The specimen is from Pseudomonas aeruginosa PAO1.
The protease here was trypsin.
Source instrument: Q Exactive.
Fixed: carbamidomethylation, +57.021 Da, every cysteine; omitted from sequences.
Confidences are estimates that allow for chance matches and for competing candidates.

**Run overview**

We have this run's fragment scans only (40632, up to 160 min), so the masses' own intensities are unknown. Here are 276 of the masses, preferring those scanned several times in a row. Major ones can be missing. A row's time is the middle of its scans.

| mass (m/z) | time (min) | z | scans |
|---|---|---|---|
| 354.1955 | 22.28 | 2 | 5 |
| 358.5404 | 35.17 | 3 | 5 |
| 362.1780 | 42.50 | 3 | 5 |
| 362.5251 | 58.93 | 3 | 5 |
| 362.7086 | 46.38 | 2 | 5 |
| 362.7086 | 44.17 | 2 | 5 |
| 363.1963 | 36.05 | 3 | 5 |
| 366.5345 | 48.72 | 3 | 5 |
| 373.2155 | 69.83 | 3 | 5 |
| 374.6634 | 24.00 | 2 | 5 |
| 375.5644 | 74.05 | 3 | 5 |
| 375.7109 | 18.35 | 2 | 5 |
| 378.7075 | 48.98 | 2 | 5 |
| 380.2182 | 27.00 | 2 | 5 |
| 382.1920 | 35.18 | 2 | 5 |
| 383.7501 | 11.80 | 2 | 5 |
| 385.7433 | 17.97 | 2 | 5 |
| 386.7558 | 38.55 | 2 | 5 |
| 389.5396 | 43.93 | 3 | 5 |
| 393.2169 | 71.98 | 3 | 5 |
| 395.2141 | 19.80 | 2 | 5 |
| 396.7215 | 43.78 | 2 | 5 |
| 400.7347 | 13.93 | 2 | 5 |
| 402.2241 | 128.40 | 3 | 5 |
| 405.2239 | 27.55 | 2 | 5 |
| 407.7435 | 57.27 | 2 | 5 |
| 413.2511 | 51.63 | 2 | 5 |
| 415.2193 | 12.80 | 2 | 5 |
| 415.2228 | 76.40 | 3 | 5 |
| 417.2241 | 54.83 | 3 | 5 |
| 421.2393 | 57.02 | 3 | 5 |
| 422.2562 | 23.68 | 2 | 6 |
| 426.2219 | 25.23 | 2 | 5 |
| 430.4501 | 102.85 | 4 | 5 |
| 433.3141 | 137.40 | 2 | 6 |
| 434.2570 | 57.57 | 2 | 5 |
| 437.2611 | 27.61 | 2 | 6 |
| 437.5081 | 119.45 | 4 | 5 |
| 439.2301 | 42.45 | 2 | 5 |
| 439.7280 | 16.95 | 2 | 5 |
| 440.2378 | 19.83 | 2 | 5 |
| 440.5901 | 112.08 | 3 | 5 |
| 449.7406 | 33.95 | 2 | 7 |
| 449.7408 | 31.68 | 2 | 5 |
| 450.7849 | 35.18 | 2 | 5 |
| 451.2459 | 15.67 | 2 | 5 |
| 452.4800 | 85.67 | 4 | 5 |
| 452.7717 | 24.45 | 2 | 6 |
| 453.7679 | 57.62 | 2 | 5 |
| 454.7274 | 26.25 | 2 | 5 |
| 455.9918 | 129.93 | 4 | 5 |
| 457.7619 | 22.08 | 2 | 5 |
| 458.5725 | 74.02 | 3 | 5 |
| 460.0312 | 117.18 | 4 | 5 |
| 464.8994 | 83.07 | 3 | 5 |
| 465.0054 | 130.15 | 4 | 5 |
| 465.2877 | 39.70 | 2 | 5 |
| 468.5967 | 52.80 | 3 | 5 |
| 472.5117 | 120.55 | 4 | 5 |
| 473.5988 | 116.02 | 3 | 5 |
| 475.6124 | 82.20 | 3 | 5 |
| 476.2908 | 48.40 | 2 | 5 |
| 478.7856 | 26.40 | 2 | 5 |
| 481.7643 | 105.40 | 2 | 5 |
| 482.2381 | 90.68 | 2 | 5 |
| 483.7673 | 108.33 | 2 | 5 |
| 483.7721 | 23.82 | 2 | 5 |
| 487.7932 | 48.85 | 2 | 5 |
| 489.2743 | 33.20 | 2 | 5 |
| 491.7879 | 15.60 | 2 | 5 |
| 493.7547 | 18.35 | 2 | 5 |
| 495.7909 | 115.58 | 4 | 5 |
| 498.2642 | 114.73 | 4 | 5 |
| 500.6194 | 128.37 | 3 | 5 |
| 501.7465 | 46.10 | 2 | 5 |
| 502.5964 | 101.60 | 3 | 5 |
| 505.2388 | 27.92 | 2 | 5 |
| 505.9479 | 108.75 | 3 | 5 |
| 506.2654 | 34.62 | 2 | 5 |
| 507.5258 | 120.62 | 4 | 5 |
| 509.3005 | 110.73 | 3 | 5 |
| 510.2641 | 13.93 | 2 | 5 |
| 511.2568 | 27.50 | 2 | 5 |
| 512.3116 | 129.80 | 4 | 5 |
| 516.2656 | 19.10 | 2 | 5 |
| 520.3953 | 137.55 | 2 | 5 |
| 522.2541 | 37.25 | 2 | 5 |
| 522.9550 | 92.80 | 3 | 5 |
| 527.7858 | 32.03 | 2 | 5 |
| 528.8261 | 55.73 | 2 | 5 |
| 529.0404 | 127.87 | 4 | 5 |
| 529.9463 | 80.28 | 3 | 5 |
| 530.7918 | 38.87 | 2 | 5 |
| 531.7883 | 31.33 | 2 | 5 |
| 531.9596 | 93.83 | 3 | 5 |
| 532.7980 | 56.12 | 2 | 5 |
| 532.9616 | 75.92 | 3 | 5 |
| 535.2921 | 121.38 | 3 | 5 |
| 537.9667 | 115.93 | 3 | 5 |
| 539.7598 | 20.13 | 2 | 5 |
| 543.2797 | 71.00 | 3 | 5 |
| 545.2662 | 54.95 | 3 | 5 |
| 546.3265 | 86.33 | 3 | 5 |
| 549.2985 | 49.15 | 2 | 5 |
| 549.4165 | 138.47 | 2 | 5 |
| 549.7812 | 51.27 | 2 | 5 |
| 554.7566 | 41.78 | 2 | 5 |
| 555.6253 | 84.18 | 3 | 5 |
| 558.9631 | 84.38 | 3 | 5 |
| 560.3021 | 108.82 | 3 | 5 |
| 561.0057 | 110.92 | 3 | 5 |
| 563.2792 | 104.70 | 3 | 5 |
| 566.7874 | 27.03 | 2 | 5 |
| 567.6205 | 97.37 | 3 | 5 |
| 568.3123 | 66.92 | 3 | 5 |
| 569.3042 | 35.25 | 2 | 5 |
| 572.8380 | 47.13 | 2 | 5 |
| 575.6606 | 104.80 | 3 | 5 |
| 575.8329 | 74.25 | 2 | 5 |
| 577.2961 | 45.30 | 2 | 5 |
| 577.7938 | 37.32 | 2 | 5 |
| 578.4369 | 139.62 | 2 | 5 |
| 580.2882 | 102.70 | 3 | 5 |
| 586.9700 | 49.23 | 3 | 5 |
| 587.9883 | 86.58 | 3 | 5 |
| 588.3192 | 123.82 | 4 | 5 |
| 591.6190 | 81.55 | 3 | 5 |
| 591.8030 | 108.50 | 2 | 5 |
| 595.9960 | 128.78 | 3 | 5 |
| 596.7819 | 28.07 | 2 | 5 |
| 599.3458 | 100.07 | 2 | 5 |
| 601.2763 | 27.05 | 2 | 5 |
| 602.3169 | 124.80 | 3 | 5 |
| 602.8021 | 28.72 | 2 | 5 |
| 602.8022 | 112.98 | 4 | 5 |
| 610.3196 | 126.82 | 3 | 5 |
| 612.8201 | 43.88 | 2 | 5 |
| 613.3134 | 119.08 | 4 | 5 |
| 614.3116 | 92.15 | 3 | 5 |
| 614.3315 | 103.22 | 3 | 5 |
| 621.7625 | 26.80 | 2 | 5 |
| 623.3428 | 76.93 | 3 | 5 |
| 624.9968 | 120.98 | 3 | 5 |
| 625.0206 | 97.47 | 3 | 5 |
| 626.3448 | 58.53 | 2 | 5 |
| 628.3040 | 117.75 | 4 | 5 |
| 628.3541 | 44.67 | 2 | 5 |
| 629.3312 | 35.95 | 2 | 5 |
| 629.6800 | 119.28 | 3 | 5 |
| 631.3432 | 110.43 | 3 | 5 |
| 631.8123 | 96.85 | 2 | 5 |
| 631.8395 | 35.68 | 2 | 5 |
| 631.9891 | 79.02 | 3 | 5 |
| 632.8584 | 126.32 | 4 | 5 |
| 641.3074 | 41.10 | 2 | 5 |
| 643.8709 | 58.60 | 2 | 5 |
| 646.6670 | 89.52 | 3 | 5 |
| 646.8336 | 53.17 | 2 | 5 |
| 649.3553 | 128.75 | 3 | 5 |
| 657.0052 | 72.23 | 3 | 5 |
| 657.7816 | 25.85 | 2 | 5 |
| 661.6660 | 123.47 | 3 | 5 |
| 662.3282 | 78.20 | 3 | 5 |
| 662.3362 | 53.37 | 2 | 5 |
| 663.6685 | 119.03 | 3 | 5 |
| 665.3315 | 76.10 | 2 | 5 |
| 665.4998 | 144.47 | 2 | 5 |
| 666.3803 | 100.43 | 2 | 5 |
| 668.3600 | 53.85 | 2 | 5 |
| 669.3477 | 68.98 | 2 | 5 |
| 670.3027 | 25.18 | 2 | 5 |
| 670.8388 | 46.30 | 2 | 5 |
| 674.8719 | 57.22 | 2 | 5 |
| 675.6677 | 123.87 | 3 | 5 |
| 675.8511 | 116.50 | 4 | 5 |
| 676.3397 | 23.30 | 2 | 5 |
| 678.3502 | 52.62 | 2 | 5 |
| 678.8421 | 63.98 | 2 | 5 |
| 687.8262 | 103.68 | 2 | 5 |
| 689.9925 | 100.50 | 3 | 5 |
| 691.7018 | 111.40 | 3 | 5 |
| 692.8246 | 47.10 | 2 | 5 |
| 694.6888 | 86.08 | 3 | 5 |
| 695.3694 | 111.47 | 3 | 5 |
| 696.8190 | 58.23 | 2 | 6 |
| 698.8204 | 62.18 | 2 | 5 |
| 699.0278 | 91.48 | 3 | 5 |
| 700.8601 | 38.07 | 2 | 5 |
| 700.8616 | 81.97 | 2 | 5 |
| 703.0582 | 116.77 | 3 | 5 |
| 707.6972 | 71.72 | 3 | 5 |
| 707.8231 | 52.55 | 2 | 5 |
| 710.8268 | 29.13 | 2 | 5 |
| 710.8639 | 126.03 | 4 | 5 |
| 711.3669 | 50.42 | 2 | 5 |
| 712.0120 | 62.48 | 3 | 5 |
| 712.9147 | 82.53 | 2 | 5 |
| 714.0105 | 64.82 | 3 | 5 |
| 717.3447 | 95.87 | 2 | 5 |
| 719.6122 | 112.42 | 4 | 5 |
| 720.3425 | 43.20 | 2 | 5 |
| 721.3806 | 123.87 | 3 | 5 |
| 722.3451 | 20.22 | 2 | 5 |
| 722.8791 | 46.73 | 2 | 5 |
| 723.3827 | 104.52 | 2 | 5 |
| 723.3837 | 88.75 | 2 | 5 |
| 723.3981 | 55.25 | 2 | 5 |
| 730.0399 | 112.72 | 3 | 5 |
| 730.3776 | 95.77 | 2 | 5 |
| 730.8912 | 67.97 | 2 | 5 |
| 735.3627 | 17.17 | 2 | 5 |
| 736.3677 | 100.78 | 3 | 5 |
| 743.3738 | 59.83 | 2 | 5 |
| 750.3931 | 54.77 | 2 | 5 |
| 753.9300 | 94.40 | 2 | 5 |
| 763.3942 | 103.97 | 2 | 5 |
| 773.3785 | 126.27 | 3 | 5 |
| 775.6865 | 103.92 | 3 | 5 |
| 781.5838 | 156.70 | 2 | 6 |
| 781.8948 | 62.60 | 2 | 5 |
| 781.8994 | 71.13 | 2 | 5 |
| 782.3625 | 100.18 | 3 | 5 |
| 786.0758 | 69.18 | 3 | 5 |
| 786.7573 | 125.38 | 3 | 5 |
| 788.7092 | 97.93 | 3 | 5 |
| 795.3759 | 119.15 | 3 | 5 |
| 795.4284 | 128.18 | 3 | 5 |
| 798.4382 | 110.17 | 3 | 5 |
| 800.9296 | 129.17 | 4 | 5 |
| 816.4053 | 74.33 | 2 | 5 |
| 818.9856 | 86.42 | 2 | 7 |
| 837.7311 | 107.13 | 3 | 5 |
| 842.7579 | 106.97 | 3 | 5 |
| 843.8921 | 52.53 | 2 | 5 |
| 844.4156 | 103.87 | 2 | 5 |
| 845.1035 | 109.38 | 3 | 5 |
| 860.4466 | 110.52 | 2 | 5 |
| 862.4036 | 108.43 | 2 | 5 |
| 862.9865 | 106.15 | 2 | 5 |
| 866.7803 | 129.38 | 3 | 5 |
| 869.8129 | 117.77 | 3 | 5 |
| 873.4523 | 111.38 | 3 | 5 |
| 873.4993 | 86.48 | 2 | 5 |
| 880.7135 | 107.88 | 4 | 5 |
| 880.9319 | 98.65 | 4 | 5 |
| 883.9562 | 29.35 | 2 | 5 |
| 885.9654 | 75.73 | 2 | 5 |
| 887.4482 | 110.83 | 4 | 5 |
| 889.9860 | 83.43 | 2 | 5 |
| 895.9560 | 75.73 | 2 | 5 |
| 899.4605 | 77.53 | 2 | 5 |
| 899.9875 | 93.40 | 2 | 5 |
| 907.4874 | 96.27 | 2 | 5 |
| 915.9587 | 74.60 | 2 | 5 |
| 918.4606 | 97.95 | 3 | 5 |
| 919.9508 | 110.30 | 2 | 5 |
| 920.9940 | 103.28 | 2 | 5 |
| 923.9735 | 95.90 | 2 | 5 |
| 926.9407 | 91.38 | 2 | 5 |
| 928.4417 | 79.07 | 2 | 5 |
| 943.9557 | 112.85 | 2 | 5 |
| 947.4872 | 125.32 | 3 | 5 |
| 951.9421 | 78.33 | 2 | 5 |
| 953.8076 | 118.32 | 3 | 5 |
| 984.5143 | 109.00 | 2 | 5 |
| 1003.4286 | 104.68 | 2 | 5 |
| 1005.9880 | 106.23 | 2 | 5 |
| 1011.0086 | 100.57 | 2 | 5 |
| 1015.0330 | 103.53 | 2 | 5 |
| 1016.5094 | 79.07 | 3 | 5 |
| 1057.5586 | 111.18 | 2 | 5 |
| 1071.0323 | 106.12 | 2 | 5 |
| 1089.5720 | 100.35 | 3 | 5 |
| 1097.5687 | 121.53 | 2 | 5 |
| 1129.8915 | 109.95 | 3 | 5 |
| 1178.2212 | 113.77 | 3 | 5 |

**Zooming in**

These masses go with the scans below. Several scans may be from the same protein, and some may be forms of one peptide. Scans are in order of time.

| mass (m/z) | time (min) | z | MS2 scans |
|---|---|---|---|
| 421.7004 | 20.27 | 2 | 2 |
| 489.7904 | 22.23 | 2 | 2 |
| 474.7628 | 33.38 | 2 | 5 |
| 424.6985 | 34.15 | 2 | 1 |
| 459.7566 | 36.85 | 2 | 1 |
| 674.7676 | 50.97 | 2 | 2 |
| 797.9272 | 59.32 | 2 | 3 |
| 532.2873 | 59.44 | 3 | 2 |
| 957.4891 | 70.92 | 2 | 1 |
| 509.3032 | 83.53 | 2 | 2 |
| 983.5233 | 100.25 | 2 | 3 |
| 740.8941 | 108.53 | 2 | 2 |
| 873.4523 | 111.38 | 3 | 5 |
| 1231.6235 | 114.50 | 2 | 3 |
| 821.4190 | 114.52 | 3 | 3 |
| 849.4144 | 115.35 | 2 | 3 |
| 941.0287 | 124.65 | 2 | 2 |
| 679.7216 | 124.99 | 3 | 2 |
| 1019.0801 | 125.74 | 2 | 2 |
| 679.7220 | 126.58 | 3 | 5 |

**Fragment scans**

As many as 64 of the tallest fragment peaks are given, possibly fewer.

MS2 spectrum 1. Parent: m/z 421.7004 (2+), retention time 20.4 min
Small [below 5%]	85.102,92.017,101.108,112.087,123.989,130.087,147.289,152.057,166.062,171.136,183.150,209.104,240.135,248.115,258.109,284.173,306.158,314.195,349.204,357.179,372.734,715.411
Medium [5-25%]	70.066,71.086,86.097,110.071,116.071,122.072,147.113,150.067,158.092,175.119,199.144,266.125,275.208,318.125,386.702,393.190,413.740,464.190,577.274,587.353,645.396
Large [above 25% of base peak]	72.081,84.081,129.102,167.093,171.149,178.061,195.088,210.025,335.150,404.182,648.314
Top candidate: GHALECR - very strong
Source protein: Biotin carboxylase (accC, P37798)
Peak identities: 195.088 is b2 | 648.314 is y5 | 167.093 is a2 | 335.150 is y2 | 266.125 is b3 | 393.190 is y6 2+ | 110.071 is imm H | 577.274 is y4 | 86.097 is imm L/I | 175.119 is y1 | 464.190 is y3 | 318.125 is y2-NH3 | 158.092 is y1-NH3 | 209.104 is internal HA | 112.087 is imm R-NH3 | 248.115 is b3-H2O

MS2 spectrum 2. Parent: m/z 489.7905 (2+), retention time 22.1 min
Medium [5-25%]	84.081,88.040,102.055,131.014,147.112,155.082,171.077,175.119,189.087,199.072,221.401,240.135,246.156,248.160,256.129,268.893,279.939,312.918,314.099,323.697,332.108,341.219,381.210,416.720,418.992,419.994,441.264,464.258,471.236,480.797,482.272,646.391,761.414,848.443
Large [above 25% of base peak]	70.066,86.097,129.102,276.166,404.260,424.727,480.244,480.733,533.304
Top candidate: PGTIKPHTK - moderate
Peak identities: 70.066 is imm P | 86.097 is imm L/I | 129.102 is y1-H2O | 482.272 is y4 | 84.081 is imm K-NH3 | 256.129 is b3 | 155.082 is b2 | 441.264 is y8 2+ | 248.160 is y2 | 147.112 is y1 | 464.258 is y4-H2O
Likely co-fragmented peptide: ESDLEKTR, charge 2, m/z 489.25; its peaks: 175.119 is y1 | 276.166 is y2 | 332.108 is b3 | 404.260 is y3 | 533.304 is y4 | 646.391 is y5 | 761.414 is y6 | 848.443 is y7

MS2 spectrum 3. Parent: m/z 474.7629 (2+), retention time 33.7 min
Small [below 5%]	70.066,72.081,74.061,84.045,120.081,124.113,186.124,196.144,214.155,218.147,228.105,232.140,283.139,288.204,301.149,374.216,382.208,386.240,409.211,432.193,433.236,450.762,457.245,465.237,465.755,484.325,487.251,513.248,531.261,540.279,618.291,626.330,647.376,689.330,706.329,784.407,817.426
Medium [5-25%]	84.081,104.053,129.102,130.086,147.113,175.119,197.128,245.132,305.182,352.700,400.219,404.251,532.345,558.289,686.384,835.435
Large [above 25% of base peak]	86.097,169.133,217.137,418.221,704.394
Top candidate: LMGDKVSAK - very strong
Source protein: Biotin carboxylase (accC, P37798)
Peak identities: 217.137 is a2 | 86.097 is imm L/I | 704.394 is y7 | 418.221 is y8 2+ | 129.102 is y1-H2O | 835.435 is y8 | 245.132 is b2 | 147.113 is y1 | 352.700 is y7 2+ | 305.182 is y3 | 104.053 is imm M | 532.345 is y5 | 84.081 is imm K-NH3 | 130.086 is y1-NH3 | 404.251 is y4 | 400.219 is internal GDKV | 686.384 is y7-H2O | 647.376 is y6 | 432.193 is internal MGDK | 301.149 is internal GDK | 218.147 is y2 | 72.081 is imm V | 465.755 is p-H2O 2+ | 817.426 is y8-H2O | 386.240 is y4-H2O | 784.407 is b8-H2O | 409.211 is y8-H2O 2+ | 626.330 is b6-H2O

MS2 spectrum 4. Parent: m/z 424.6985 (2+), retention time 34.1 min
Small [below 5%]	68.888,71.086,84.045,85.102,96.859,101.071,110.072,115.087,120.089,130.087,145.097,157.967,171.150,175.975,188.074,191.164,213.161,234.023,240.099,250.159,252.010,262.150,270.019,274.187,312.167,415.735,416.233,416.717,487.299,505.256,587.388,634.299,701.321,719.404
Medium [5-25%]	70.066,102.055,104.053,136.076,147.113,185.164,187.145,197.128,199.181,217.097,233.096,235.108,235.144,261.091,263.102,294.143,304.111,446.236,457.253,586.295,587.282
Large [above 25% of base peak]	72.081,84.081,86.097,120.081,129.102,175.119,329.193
Top candidate: FDEQPGR - very strong
Source protein: DUF2804 domain-containing protein (PA0855, Q9I586)
Peak identities: 120.081 is imm F | 175.119 is y1 | 329.193 is y3 | 70.066 is imm P | 235.108 is a2 | 263.102 is b2 | 586.295 is y5 | 102.055 is imm E | 457.253 is y4 | 701.321 is y6 | 312.167 is y3-NH3 | 84.045 is imm E-H2O | 101.071 is imm Q

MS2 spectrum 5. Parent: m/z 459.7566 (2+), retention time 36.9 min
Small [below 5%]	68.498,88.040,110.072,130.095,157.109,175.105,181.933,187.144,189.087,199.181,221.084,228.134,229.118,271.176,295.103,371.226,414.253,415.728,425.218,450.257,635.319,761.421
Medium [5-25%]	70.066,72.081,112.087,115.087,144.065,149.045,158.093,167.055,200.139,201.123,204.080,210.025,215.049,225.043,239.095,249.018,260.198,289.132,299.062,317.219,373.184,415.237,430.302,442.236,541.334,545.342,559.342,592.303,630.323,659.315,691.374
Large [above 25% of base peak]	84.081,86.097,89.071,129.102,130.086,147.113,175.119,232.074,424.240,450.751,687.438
Top candidate: ACKELGIK - very strong
Source protein: Biotin carboxylase (accC, P37798)
Peak identities: 86.097 is imm L/I | 129.102 is y1-H2O | 424.240 is y7 2+ | 147.113 is y1 | 450.751 is p-H2O 2+ | 130.086 is y1-NH3 | 687.438 is y6 | 84.081 is imm K-NH3 | 232.074 is b2 | 559.342 is y5 | 204.080 is a2 | 430.302 is y4 | 541.334 is y5-H2O | 415.237 is y7-H2O 2+ | 260.198 is y2 | 659.315 is b6 | 289.132 is internal CK | 317.219 is y3 | 371.226 is internal KEL | 415.728 is y7-NH3 2+ | 271.176 is y5-H2O 2+

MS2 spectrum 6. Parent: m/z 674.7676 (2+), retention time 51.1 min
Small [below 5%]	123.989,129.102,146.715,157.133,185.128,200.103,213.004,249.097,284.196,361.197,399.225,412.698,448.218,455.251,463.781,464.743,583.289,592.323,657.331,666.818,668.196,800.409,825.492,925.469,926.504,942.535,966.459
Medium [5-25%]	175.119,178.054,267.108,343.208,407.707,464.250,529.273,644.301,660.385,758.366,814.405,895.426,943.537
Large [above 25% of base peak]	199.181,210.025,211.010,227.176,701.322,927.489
Top candidate: no reliable match

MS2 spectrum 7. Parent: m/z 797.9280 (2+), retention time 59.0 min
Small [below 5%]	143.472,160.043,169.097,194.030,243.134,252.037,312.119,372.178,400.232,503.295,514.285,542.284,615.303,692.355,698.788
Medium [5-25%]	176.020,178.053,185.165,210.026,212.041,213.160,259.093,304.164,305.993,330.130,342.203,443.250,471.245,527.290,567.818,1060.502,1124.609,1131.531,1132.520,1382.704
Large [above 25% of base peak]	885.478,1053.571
Top candidate: VIEEAPAPGIDEKAR - strong
Source protein: Biotin carboxylase (accC, P37798)
Peak identities: 1053.571 is y10 | 885.478 is y8 | 185.165 is a2 | 213.160 is b2 | 1124.609 is y11 | 443.250 is a4 | 330.130 is internal EEA | 342.203 is b3 | 471.245 is b4 | 259.093 is internal EE | 1382.704 is y13 | 527.290 is y10 2+ | 503.295 is y4 | 372.178 is internal IEE | 243.134 is internal IE | 542.284 is b5 | 312.119 is internal EEA-H2O | 514.285 is a5 | 169.097 is internal AP

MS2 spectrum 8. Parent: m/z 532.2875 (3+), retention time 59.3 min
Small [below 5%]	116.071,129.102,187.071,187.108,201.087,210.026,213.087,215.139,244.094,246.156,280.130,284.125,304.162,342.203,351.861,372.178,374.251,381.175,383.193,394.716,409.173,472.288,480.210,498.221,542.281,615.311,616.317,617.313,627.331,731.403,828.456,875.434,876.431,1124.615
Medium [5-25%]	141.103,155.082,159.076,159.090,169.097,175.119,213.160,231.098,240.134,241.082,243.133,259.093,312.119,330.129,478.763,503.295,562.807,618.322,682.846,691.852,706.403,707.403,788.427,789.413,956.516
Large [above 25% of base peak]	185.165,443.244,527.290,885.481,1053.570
The same neutral mass as scan 7, in a different charge state and at about the same time. The peaks in common include scan 7's b2, b3, b5, y4, y8, y10, y10 2+ and y11.
Top candidate: VIEEAPAPGIDEKAR - very strong
Source protein: Biotin carboxylase (accC, P37798)
Peak identities: 443.244 is y8 2+ | 885.481 is y8 | 185.165 is a2 | 527.290 is y10 2+ | 1053.570 is y10 | 213.160 is b2 | 169.097 is internal AP | 562.807 is y11 2+ | 618.322 is y5 | 788.427 is y7 | 141.103 is internal AP-CO | 259.093 is internal EE | 956.516 is y9 | 478.763 is y9 2+ | 330.129 is internal EEA | 503.295 is y4 | 241.082 is internal EE-H2O | 312.119 is internal EEA-H2O | 175.119 is y1 | 789.413 is b8-H2O | 682.846 is y13-H2O 2+ | 240.134 is internal APA | 691.852 is y13 2+ | 155.082 is internal PG | 231.098 is internal EE-CO | 243.133 is internal IE | 731.403 is y6 | 215.139 is internal IE-CO | 383.193 is internal PGID | 342.203 is b3 | 372.178 is internal IEE | 374.251 is y3 | 627.331 is y12 2+ | 542.281 is b5 | 394.716 is y7 2+ | 1124.615 is y11 | 201.087 is internal EA | 246.156 is y2

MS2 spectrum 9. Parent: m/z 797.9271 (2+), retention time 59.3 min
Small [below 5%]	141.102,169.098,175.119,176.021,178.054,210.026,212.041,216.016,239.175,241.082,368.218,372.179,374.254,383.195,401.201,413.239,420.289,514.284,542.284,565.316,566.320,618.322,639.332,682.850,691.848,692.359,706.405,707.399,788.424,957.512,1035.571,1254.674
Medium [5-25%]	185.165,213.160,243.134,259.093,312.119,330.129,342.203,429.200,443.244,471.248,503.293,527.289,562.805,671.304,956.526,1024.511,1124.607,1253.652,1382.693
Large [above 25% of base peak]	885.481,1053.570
Same neutral mass as scan 8, at another charge and at about the same time. Recurring here: that scan's y8, y8 2+, y9, y10, y10 2+, y11, y11 2+ and y13 2+.
Top candidate: VIEEAPAPGIDEKAR - very strong
Source protein: Biotin carboxylase (accC, P37798)
Peak identities: 1053.570 is y10 | 885.481 is y8 | 185.165 is a2 | 1124.607 is y11 | 213.160 is b2 | 330.129 is internal EEA | 471.248 is b4 | 527.289 is y10 2+ | 443.244 is y8 2+ | 1382.693 is y13 | 503.293 is y4 | 342.203 is b3 | 259.093 is internal EE | 562.805 is y11 2+ | 243.134 is internal IE | 312.119 is internal EEA-H2O | 956.526 is y9 | 1253.652 is y12 | 372.179 is internal IEE | 383.195 is internal PGID | 542.284 is b5 | 618.322 is y5 | 514.284 is a5 | 175.119 is y1 | 169.098 is internal AP | 682.850 is y13-H2O 2+ | 788.424 is y7 | 691.848 is y13 2+ | 692.359 is b7-H2O | 241.082 is internal EE-H2O | 141.102 is internal AP-CO | 374.254 is y3 | 639.332 is b6

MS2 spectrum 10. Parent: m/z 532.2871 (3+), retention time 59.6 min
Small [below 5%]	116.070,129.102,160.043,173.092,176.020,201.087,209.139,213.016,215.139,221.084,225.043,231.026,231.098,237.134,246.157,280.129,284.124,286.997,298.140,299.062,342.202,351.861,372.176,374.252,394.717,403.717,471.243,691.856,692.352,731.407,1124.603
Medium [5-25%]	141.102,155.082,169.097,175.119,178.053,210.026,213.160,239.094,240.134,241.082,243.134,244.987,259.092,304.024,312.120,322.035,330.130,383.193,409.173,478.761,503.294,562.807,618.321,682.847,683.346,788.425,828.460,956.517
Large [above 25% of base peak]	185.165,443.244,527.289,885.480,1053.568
Same neutral mass as scan 9, at another charge and at about the same time. The peaks in common include scan 9's y8, y8 2+, y9, y10, y10 2+, y11, y11 2+ and y13 2+.
Top candidate: VIEEAPAPGIDEKAR - very strong
Source protein: Biotin carboxylase (accC, P37798)
Peak identities: 443.244 is y8 2+ | 885.480 is y8 | 185.165 is a2 | 1053.568 is y10 | 527.289 is y10 2+ | 213.160 is b2 | 169.097 is internal AP | 259.092 is internal EE | 618.321 is y5 | 141.102 is internal AP-CO | 562.807 is y11 2+ | 956.517 is y9 | 788.425 is y7 | 478.761 is y9 2+ | 241.082 is internal EE-H2O | 330.130 is internal EEA | 503.294 is y4 | 243.134 is internal IE | 312.120 is internal EEA-H2O | 175.119 is y1 | 683.346 is y13-H2O 2+ isotope | 383.193 is internal PGID | 682.847 is y13-H2O 2+ | 240.134 is internal APA | 155.082 is internal PG | 731.407 is y6 | 215.139 is internal IE-CO | 372.176 is internal IEE | 374.252 is y3 | 231.098 is internal EE-CO | 342.202 is b3 | 692.352 is y13 2+ isotope | 394.717 is y7 2+ | 691.856 is y13 2+ | 280.129 is internal EAP-H2O | 471.243 is b4 | 173.092 is internal EA-CO | 1124.603 is y11 | 298.140 is internal EAP | 201.087 is internal EA | 246.157 is y2

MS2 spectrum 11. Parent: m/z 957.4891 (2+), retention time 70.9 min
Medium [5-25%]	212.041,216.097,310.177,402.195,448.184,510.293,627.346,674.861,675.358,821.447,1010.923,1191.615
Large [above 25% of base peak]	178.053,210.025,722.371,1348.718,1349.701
Top candidate: not identified

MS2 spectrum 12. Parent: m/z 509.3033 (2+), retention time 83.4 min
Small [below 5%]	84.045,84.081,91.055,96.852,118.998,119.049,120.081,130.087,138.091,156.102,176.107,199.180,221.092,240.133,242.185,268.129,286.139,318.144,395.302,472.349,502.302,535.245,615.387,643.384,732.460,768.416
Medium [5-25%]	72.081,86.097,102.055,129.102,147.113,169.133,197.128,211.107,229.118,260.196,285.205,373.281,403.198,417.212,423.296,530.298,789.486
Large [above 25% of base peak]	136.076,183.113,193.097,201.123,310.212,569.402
Top candidate: EVGYPVIIK - very strong
Source protein: Biotin carboxylase (accC, P37798)
Peak identities: 136.076 is imm Y | 569.402 is y5 | 201.123 is a2 | 310.212 is internal PVI | 193.097 is internal GY-CO | 789.486 is y7 | 197.128 is internal PV | 373.281 is y3 | 211.107 is b2-H2O | 260.196 is y2 | 285.205 is y5 2+ | 72.081 is imm V | 147.113 is y1 | 423.296 is internal PVII | 169.133 is internal PV-CO | 229.118 is b2 | 129.102 is y1-H2O | 86.097 is imm L/I | 417.212 is internal VGYP | 102.055 is a1 | 84.045 is imm E-H2O | 318.144 is internal GYP | 130.087 is y1-NH3 | 268.129 is b3-H2O | 221.092 is internal GY | 286.139 is b3 | 732.460 is y6 | 472.349 is y4 | 84.081 is imm K-NH3 | 242.185 is y2-H2O

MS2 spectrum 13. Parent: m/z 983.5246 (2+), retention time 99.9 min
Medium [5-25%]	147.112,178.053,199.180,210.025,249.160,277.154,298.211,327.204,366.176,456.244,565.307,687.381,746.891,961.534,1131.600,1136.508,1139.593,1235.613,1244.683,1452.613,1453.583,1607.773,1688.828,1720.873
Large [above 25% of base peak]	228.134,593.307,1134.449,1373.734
Top candidate: VQVEHPVSEMVTGVDIVK - very strong
Source protein: Biotin carboxylase (accC, P37798)
Peak identities: 1373.734 is y13 | 593.307 is b5 | 228.134 is b2 | 1235.613 is b11 | 565.307 is a5 | 1607.773 is b15 | 1720.873 is b16 | 961.534 is y9 | 147.112 is y1 | 746.891 is b14 2+ | 456.244 is b4 | 366.176 is internal VEH | 327.204 is b3 | 687.381 is y13 2+

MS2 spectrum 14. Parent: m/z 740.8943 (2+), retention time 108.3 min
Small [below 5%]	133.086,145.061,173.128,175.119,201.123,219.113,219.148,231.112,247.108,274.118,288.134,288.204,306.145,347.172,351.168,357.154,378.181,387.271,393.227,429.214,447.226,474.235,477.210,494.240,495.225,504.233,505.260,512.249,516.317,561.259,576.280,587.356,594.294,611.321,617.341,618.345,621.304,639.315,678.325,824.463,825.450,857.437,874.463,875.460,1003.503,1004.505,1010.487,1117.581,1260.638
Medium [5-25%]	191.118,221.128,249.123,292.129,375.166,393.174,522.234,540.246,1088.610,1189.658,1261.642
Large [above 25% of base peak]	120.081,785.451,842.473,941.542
Top candidate: SGFTFVGPTAEVIR - very strong
Source protein: Biotin carboxylase (accC, P37798)
Peak identities: 842.473 is y8 | 941.542 is y9 | 785.451 is y7 | 120.081 is imm F | 1088.610 is y10 | 375.166 is b4-H2O | 522.234 is b5-H2O | 249.123 is internal FT | 1189.658 is y11 | 393.174 is b4 | 292.129 is b3 | 540.246 is b5 | 221.128 is internal FT-CO | 512.249 is a5 | 175.119 is y1 | 621.304 is b6-H2O | 231.112 is internal FT-H2O | 288.134 is internal GFT-H2O | 387.271 is y3 | 611.321 is a6 | 639.315 is b6 | 678.325 is b7-H2O | 825.450 is y8-NH3 | 274.118 is b3-H2O | 306.145 is internal GFT | 393.227 is y7 2+ | 587.356 is y5 | 824.463 is y8-H2O | 516.317 is y4 | 145.061 is b2 | 288.204 is y2

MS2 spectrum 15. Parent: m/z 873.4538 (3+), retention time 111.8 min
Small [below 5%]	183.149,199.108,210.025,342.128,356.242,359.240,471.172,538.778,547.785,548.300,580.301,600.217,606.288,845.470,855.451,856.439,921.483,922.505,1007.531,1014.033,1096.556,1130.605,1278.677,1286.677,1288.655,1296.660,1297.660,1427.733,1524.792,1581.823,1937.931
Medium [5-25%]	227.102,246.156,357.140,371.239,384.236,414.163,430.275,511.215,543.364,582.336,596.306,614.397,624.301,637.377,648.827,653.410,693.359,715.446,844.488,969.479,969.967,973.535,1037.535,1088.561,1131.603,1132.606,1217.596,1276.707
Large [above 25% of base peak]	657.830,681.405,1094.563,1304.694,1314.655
Top candidate: RAGVPTVPGSDGPLPEDEETALAIAR - very strong
Source protein: Biotin carboxylase (accC, P37798)
Peak identities: 1314.655 is y12 | 681.405 is b7 | 657.830 is y12 2+ | 1304.694 is b14 | 1094.563 is b12 | 1088.561 is y10 | 653.410 is a7 | 969.479 is y19 2+ | 715.446 is y7 | 1037.535 is b11 | 596.306 is b13 2+ | 384.236 is b4 | 1276.707 is a14 | 844.488 is y8 | 1217.596 is y11 | 430.275 is y4 | 973.535 is y9 | 543.364 is y5 | 582.336 is b6 | 357.140 is internal PGSD | 614.397 is y6 | 246.156 is y2 | 648.827 is y12-H2O 2+ | 227.102 is internal PE | 511.215 is internal PGSDGP | 414.163 is internal PGSDG | 1581.823 is y15 | 342.128 is internal PED | 922.505 is b10 | 199.108 is internal PT | 359.240 is y3 | 356.242 is a4 | 1297.660 is y12-H2O isotope | 471.172 is internal PEDE | 547.785 is b12 2+ | 1296.660 is y12-H2O | 538.778 is b12-H2O 2+ | 1524.792 is y14 | 1286.677 is b14-H2O | 1937.931 is y19 | 1427.733 is y13 | 600.217 is internal PEDEE

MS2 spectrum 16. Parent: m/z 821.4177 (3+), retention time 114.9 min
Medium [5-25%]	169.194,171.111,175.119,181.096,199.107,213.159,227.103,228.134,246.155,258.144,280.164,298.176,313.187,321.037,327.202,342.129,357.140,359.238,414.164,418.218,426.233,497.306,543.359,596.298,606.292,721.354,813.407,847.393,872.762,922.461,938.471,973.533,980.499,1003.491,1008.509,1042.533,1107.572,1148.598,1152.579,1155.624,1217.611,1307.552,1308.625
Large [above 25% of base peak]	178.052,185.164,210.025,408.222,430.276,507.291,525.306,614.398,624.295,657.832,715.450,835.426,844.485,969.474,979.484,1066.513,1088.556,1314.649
Compared with scan 15, this peptide measures about 156.11 Da lighter. Shared peaks include scan 15's y7, y8, y9, y10, y11, y12, y12 2+ and y19 2+. Moved by the same mass: scan 15's b4 to 228.134 (b3 here), b6 to 426.233 (b5 here), b7 to 525.306 (b6 here), b12 to 938.471 (b11 here), b14 to 1148.598 (b13 here).
Top candidate: AGVPTVPGSDGPLPEDEETALAIAR - very strong
Source protein: Biotin carboxylase (accC, P37798)
Peak identities: 1314.649 is y12 | 969.474 is y19 2+ | 525.306 is b6 | 715.450 is y7 | 657.832 is y12 2+ | 507.291 is b6-H2O | 1088.556 is y10 | 408.222 is b5-H2O | 614.398 is y6 | 844.485 is y8 | 430.276 is y4 | 228.134 is b3 | 199.107 is internal PT | 246.155 is y2 | 497.306 is a6 | 357.140 is internal PGSD | 359.238 is y3 | 175.119 is y1 | 543.359 is y5 | 181.096 is internal PT-H2O | 1217.611 is y11 | 342.129 is internal PED | 280.164 is internal VPT-H2O | 973.533 is y9 | 227.103 is internal PE | 426.233 is b5 | 1148.598 is b13 | 938.471 is b11 | 414.164 is internal PGSDG | 298.176 is internal VPT | 171.111 is internal PT-CO

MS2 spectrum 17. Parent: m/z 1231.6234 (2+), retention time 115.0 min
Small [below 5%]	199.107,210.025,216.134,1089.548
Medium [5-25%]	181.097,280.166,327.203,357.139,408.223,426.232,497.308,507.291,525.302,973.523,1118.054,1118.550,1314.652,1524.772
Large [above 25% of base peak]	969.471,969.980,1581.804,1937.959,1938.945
The same neutral mass as scan 16, at another charge and at about the same time. The peaks in common include that scan's b5, b6, y9, y12 and y19 2+.
Top candidate: AGVPTVPGSDGPLPEDEETALAIAR - strong
Source protein: Biotin carboxylase (accC, P37798)
Peak identities: 1937.959 is y19 | 969.980 is y19 2+ isotope | 1581.804 is y15 | 969.471 is y19 2+ | 408.223 is b5-H2O | 1314.652 is y12 | 525.302 is b6 | 507.291 is b6-H2O | 497.308 is a6 | 426.232 is b5 | 181.097 is internal PT-H2O | 357.139 is internal PGSD | 973.523 is y9 | 1524.772 is y14 | 1118.054 is y22 2+ | 199.107 is internal PT

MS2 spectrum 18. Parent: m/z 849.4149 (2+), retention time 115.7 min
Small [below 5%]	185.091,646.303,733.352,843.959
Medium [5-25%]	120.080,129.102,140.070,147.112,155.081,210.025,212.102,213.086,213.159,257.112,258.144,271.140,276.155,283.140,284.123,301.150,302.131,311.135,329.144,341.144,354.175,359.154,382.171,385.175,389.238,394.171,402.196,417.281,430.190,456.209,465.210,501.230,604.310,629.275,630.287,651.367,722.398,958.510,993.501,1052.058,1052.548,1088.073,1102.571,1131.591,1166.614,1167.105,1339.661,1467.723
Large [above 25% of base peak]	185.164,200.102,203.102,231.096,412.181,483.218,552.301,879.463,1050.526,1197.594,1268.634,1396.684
Top candidate: TEAGAAFGNPMVYLEK - very strong
Source protein: Biotin carboxylase (accC, P37798)
Peak identities: 1050.526 is y9 | 1197.594 is y10 | 879.463 is y7 | 231.096 is b2 | 1268.634 is y11 | 552.301 is y4 | 203.102 is a2 | 483.218 is b6-H2O | 1396.684 is y13 | 412.181 is b5-H2O | 200.102 is internal AGA | 993.501 is y8 | 129.102 is y1-H2O | 1339.661 is y12 | 1467.723 is y14 | 389.238 is y3 | 302.131 is b3 | 651.367 is y5 | 359.154 is b4 | 271.140 is internal AGAA | 430.190 is b5 | 147.112 is y1 | 284.123 is b3-H2O | 501.230 is b6 | 276.155 is y2 | 341.144 is b4-H2O | 604.310 is internal PMVYL | 120.080 is imm F | 630.287 is b7-H2O | 258.144 is y2-H2O | 213.086 is b2-H2O | 329.144 is internal EAGA | 212.102 is internal NP | 402.196 is a5 | 733.352 is internal PMVYLE

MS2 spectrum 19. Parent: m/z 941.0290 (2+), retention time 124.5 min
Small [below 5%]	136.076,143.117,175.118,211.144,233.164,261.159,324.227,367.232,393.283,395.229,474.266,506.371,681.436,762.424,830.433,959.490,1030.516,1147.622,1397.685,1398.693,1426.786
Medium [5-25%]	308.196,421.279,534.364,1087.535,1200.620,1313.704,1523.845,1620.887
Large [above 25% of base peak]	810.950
Top candidate: FLPPLIIGAEQIDEVAR - very strong
Source protein: L-2,4-diaminobutyrate:2-ketoglutarate 4-aminotransferase, PvdH (pvdH, Q9I168)
Peak identities: 810.950 is y15 2+ | 1087.535 is y10 | 1200.620 is y11 | 421.279 is internal LPPL | 1523.845 is y14 | 1313.704 is y12 | 308.196 is internal LPP | 534.364 is internal PPLII | 1620.887 is y15 | 233.164 is a2 | 261.159 is b2 | 474.266 is y4 | 1030.516 is y9 | 762.424 is y14 2+ | 211.144 is internal LP | 324.227 is internal PLI | 1426.786 is y13 | 681.436 is b6 | 830.433 is y7 | 175.118 is y1

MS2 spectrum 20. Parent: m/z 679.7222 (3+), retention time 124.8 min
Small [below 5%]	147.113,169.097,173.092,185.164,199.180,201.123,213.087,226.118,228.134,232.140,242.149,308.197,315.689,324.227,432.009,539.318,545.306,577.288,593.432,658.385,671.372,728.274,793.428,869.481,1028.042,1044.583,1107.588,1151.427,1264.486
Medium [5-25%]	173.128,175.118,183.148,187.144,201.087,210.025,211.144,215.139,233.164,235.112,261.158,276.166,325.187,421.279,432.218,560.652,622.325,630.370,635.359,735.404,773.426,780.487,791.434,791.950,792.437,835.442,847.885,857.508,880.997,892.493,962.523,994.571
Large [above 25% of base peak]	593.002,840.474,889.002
Relative to scan 19, the neutral mass is about 156.10 Da heavier. The peaks in common include that scan's b2 and y1. Shifted by that mass, divided by the ion's charge: scan 19's y4 to 630.370 (y5 here), y14 2+ to 840.474 (y15 2+ here), y15 2+ to 889.002 (y16 2+ here).
Top candidate: FLPPLIIGAEQIDEVARR - strong
Source protein: L-2,4-diaminobutyrate:2-ketoglutarate 4-aminotransferase, PvdH (pvdH, Q9I168)
Peak identities: 593.002 is y16 3+ | 889.002 is y16 2+ | 840.474 is y15 2+ | 233.164 is a2 | 735.404 is y13 2+ | 622.325 is y11 2+ | 791.950 is y14 2+ | 175.118 is y1 | 560.652 is y15 3+ | 261.158 is b2 | 421.279 is internal LPPL | 630.370 is y5 | 242.149 is internal IGA | 308.197 is internal LPP | 324.227 is internal PLI | 315.689 is y5 2+

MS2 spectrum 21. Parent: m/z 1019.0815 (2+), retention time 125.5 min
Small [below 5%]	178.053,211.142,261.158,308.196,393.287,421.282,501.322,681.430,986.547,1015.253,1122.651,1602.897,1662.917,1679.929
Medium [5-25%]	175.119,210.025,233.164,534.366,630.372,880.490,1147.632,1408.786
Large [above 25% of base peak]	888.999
Same neutral mass as scan 20, at another charge. Shared peaks include that scan's b2, y1, y5 and y16 2+.
Top candidate: FLPPLIIGAEQIDEVARR - strong
Source protein: L-2,4-diaminobutyrate:2-ketoglutarate 4-aminotransferase, PvdH (pvdH, Q9I168)
Peak identities: 888.999 is y16 2+ | 880.490 is y16-NH3 2+ | 630.372 is y5 | 175.119 is y1 | 233.164 is a2 | 534.366 is internal PPLII | 308.196 is internal LPP | 1679.929 is y15 | 261.158 is b2 | 681.430 is b6 | 1662.917 is y15-NH3 | 421.282 is internal LPPL | 501.322 is y4 | 986.547 is y8 | 211.142 is internal LP

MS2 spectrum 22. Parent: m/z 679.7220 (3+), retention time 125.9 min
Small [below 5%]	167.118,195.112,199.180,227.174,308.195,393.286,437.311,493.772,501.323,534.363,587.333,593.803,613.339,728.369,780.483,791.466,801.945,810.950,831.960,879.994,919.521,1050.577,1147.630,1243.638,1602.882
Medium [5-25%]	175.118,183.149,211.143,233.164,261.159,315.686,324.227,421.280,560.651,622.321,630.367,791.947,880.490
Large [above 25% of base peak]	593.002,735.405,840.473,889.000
The same precursor as scan 20. Recurring here: scan 20's y5 2+, y11 2+, y13 2+, y14 2+, y15 2+, y15 3+, y16 2+ and y16 3+.
Top candidate: FLPPLIIGAEQIDEVARR - very strong
Source protein: L-2,4-diaminobutyrate:2-ketoglutarate 4-aminotransferase, PvdH (pvdH, Q9I168)
Peak identities: 593.002 is y16 3+ | 889.000 is y16 2+ | 840.473 is y15 2+ | 735.405 is y13 2+ | 233.164 is a2 | 791.947 is y14 2+ | 622.321 is y11 2+ | 560.651 is y15 3+ | 211.143 is internal LP | 183.149 is internal LP-CO | 261.159 is b2 | 630.367 is y5 | 421.280 is internal LPPL | 175.118 is y1 | 324.227 is internal PLI | 315.686 is y5 2+ | 880.490 is y16-NH3 2+ | 308.195 is internal LPP | 534.363 is internal PPLII | 879.994 is y16-H2O 2+ | 728.369 is y6-NH3 | 195.112 is internal PP | 493.772 is y8 2+ | 831.960 is y15-NH3 2+ | 199.180 is internal LI-CO | 501.323 is y4 | 167.118 is internal PP-CO | 437.311 is internal PLII | 613.339 is y5-NH3 | 1243.638 is y11 | 227.174 is internal LI

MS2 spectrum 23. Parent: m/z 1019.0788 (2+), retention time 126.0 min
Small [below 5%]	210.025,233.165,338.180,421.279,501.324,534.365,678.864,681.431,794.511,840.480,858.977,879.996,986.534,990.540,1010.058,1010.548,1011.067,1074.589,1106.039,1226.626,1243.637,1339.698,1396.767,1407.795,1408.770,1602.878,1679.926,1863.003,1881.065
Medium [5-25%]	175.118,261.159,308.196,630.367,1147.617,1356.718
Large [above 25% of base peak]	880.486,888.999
Same neutral mass as scan 22, in a different charge state and at about the same time. Shared peaks include that scan's b2, y1, y4, y5, y11, y15 2+ and y16 2+.
Top candidate: FLPPLIIGAEQIDEVARR - strong
Source protein: L-2,4-diaminobutyrate:2-ketoglutarate 4-aminotransferase, PvdH (pvdH, Q9I168)
Peak identities: 888.999 is y16 2+ | 880.486 is y16-NH3 2+ | 630.367 is y5 | 175.118 is y1 | 308.196 is internal LPP | 261.159 is b2 | 1356.718 is y12 | 879.996 is y16-H2O 2+ | 421.279 is internal LPPL | 233.165 is a2 | 534.365 is internal PPLII | 1407.795 is b13 | 681.431 is b6 | 1679.926 is y15 | 1243.637 is y11 | 986.534 is y8 | 794.511 is b7 | 501.324 is y4 | 1339.698 is y12-NH3 | 1010.058 is p-H2O 2+ | 840.480 is y15 2+ | 678.864 is y12 2+

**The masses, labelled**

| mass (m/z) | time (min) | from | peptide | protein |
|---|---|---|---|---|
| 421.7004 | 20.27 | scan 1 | GHALECR | accC |
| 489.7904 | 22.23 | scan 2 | PGTIKPHTK (uncertain) | - |
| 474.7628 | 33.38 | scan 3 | LMGDKVSAK | accC |
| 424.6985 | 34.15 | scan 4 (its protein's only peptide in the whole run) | FDEQPGR | DUF2804 domain-containing protein (Q9I586) (rests on one peptide) |
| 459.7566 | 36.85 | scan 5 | ACKELGIK | accC |
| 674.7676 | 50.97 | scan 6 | unknown | - |
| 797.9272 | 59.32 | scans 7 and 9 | VIEEAPAPGIDEKAR | accC |
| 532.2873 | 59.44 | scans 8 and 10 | VIEEAPAPGIDEKAR | accC |
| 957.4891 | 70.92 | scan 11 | unknown | - |
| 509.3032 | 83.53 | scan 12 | EVGYPVIIK | accC |
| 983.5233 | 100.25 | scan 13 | VQVEHPVSEMVTGVDIVK | accC |
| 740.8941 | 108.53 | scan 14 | SGFTFVGPTAEVIR | accC |
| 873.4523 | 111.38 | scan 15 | RAGVPTVPGSDGPLPEDEETALAIAR | accC |
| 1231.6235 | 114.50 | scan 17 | AGVPTVPGSDGPLPEDEETALAIAR | accC |
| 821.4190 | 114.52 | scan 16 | AGVPTVPGSDGPLPEDEETALAIAR | accC |
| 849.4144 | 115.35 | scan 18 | TEAGAAFGNPMVYLEK | accC |
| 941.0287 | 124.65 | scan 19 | FLPPLIIGAEQIDEVAR | pvdH |
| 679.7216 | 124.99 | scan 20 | FLPPLIIGAEQIDEVARR | pvdH |
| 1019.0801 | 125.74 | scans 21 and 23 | FLPPLIIGAEQIDEVARR | pvdH |
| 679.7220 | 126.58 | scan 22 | FLPPLIIGAEQIDEVARR | pvdH |

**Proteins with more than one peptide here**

- Scans 1, 3, 5, 7, 8, 9, 10, 12, 13, 14, 15, 16, 17 and 18: 10 peptides of Biotin carboxylase (accC, P37798). These scans cover residues 20-27, 98-120, 125-159, 187-202, 239-253, 293-310 and 332-338 of its 449 residues.
- Scans 19, 20, 21, 22 and 23: 2 peptides of L-2,4-diaminobutyrate:2-ketoglutarate 4-aminotransferase, PvdH (pvdH, Q9I168). These scans cover residues 441-458 of its 469 residues.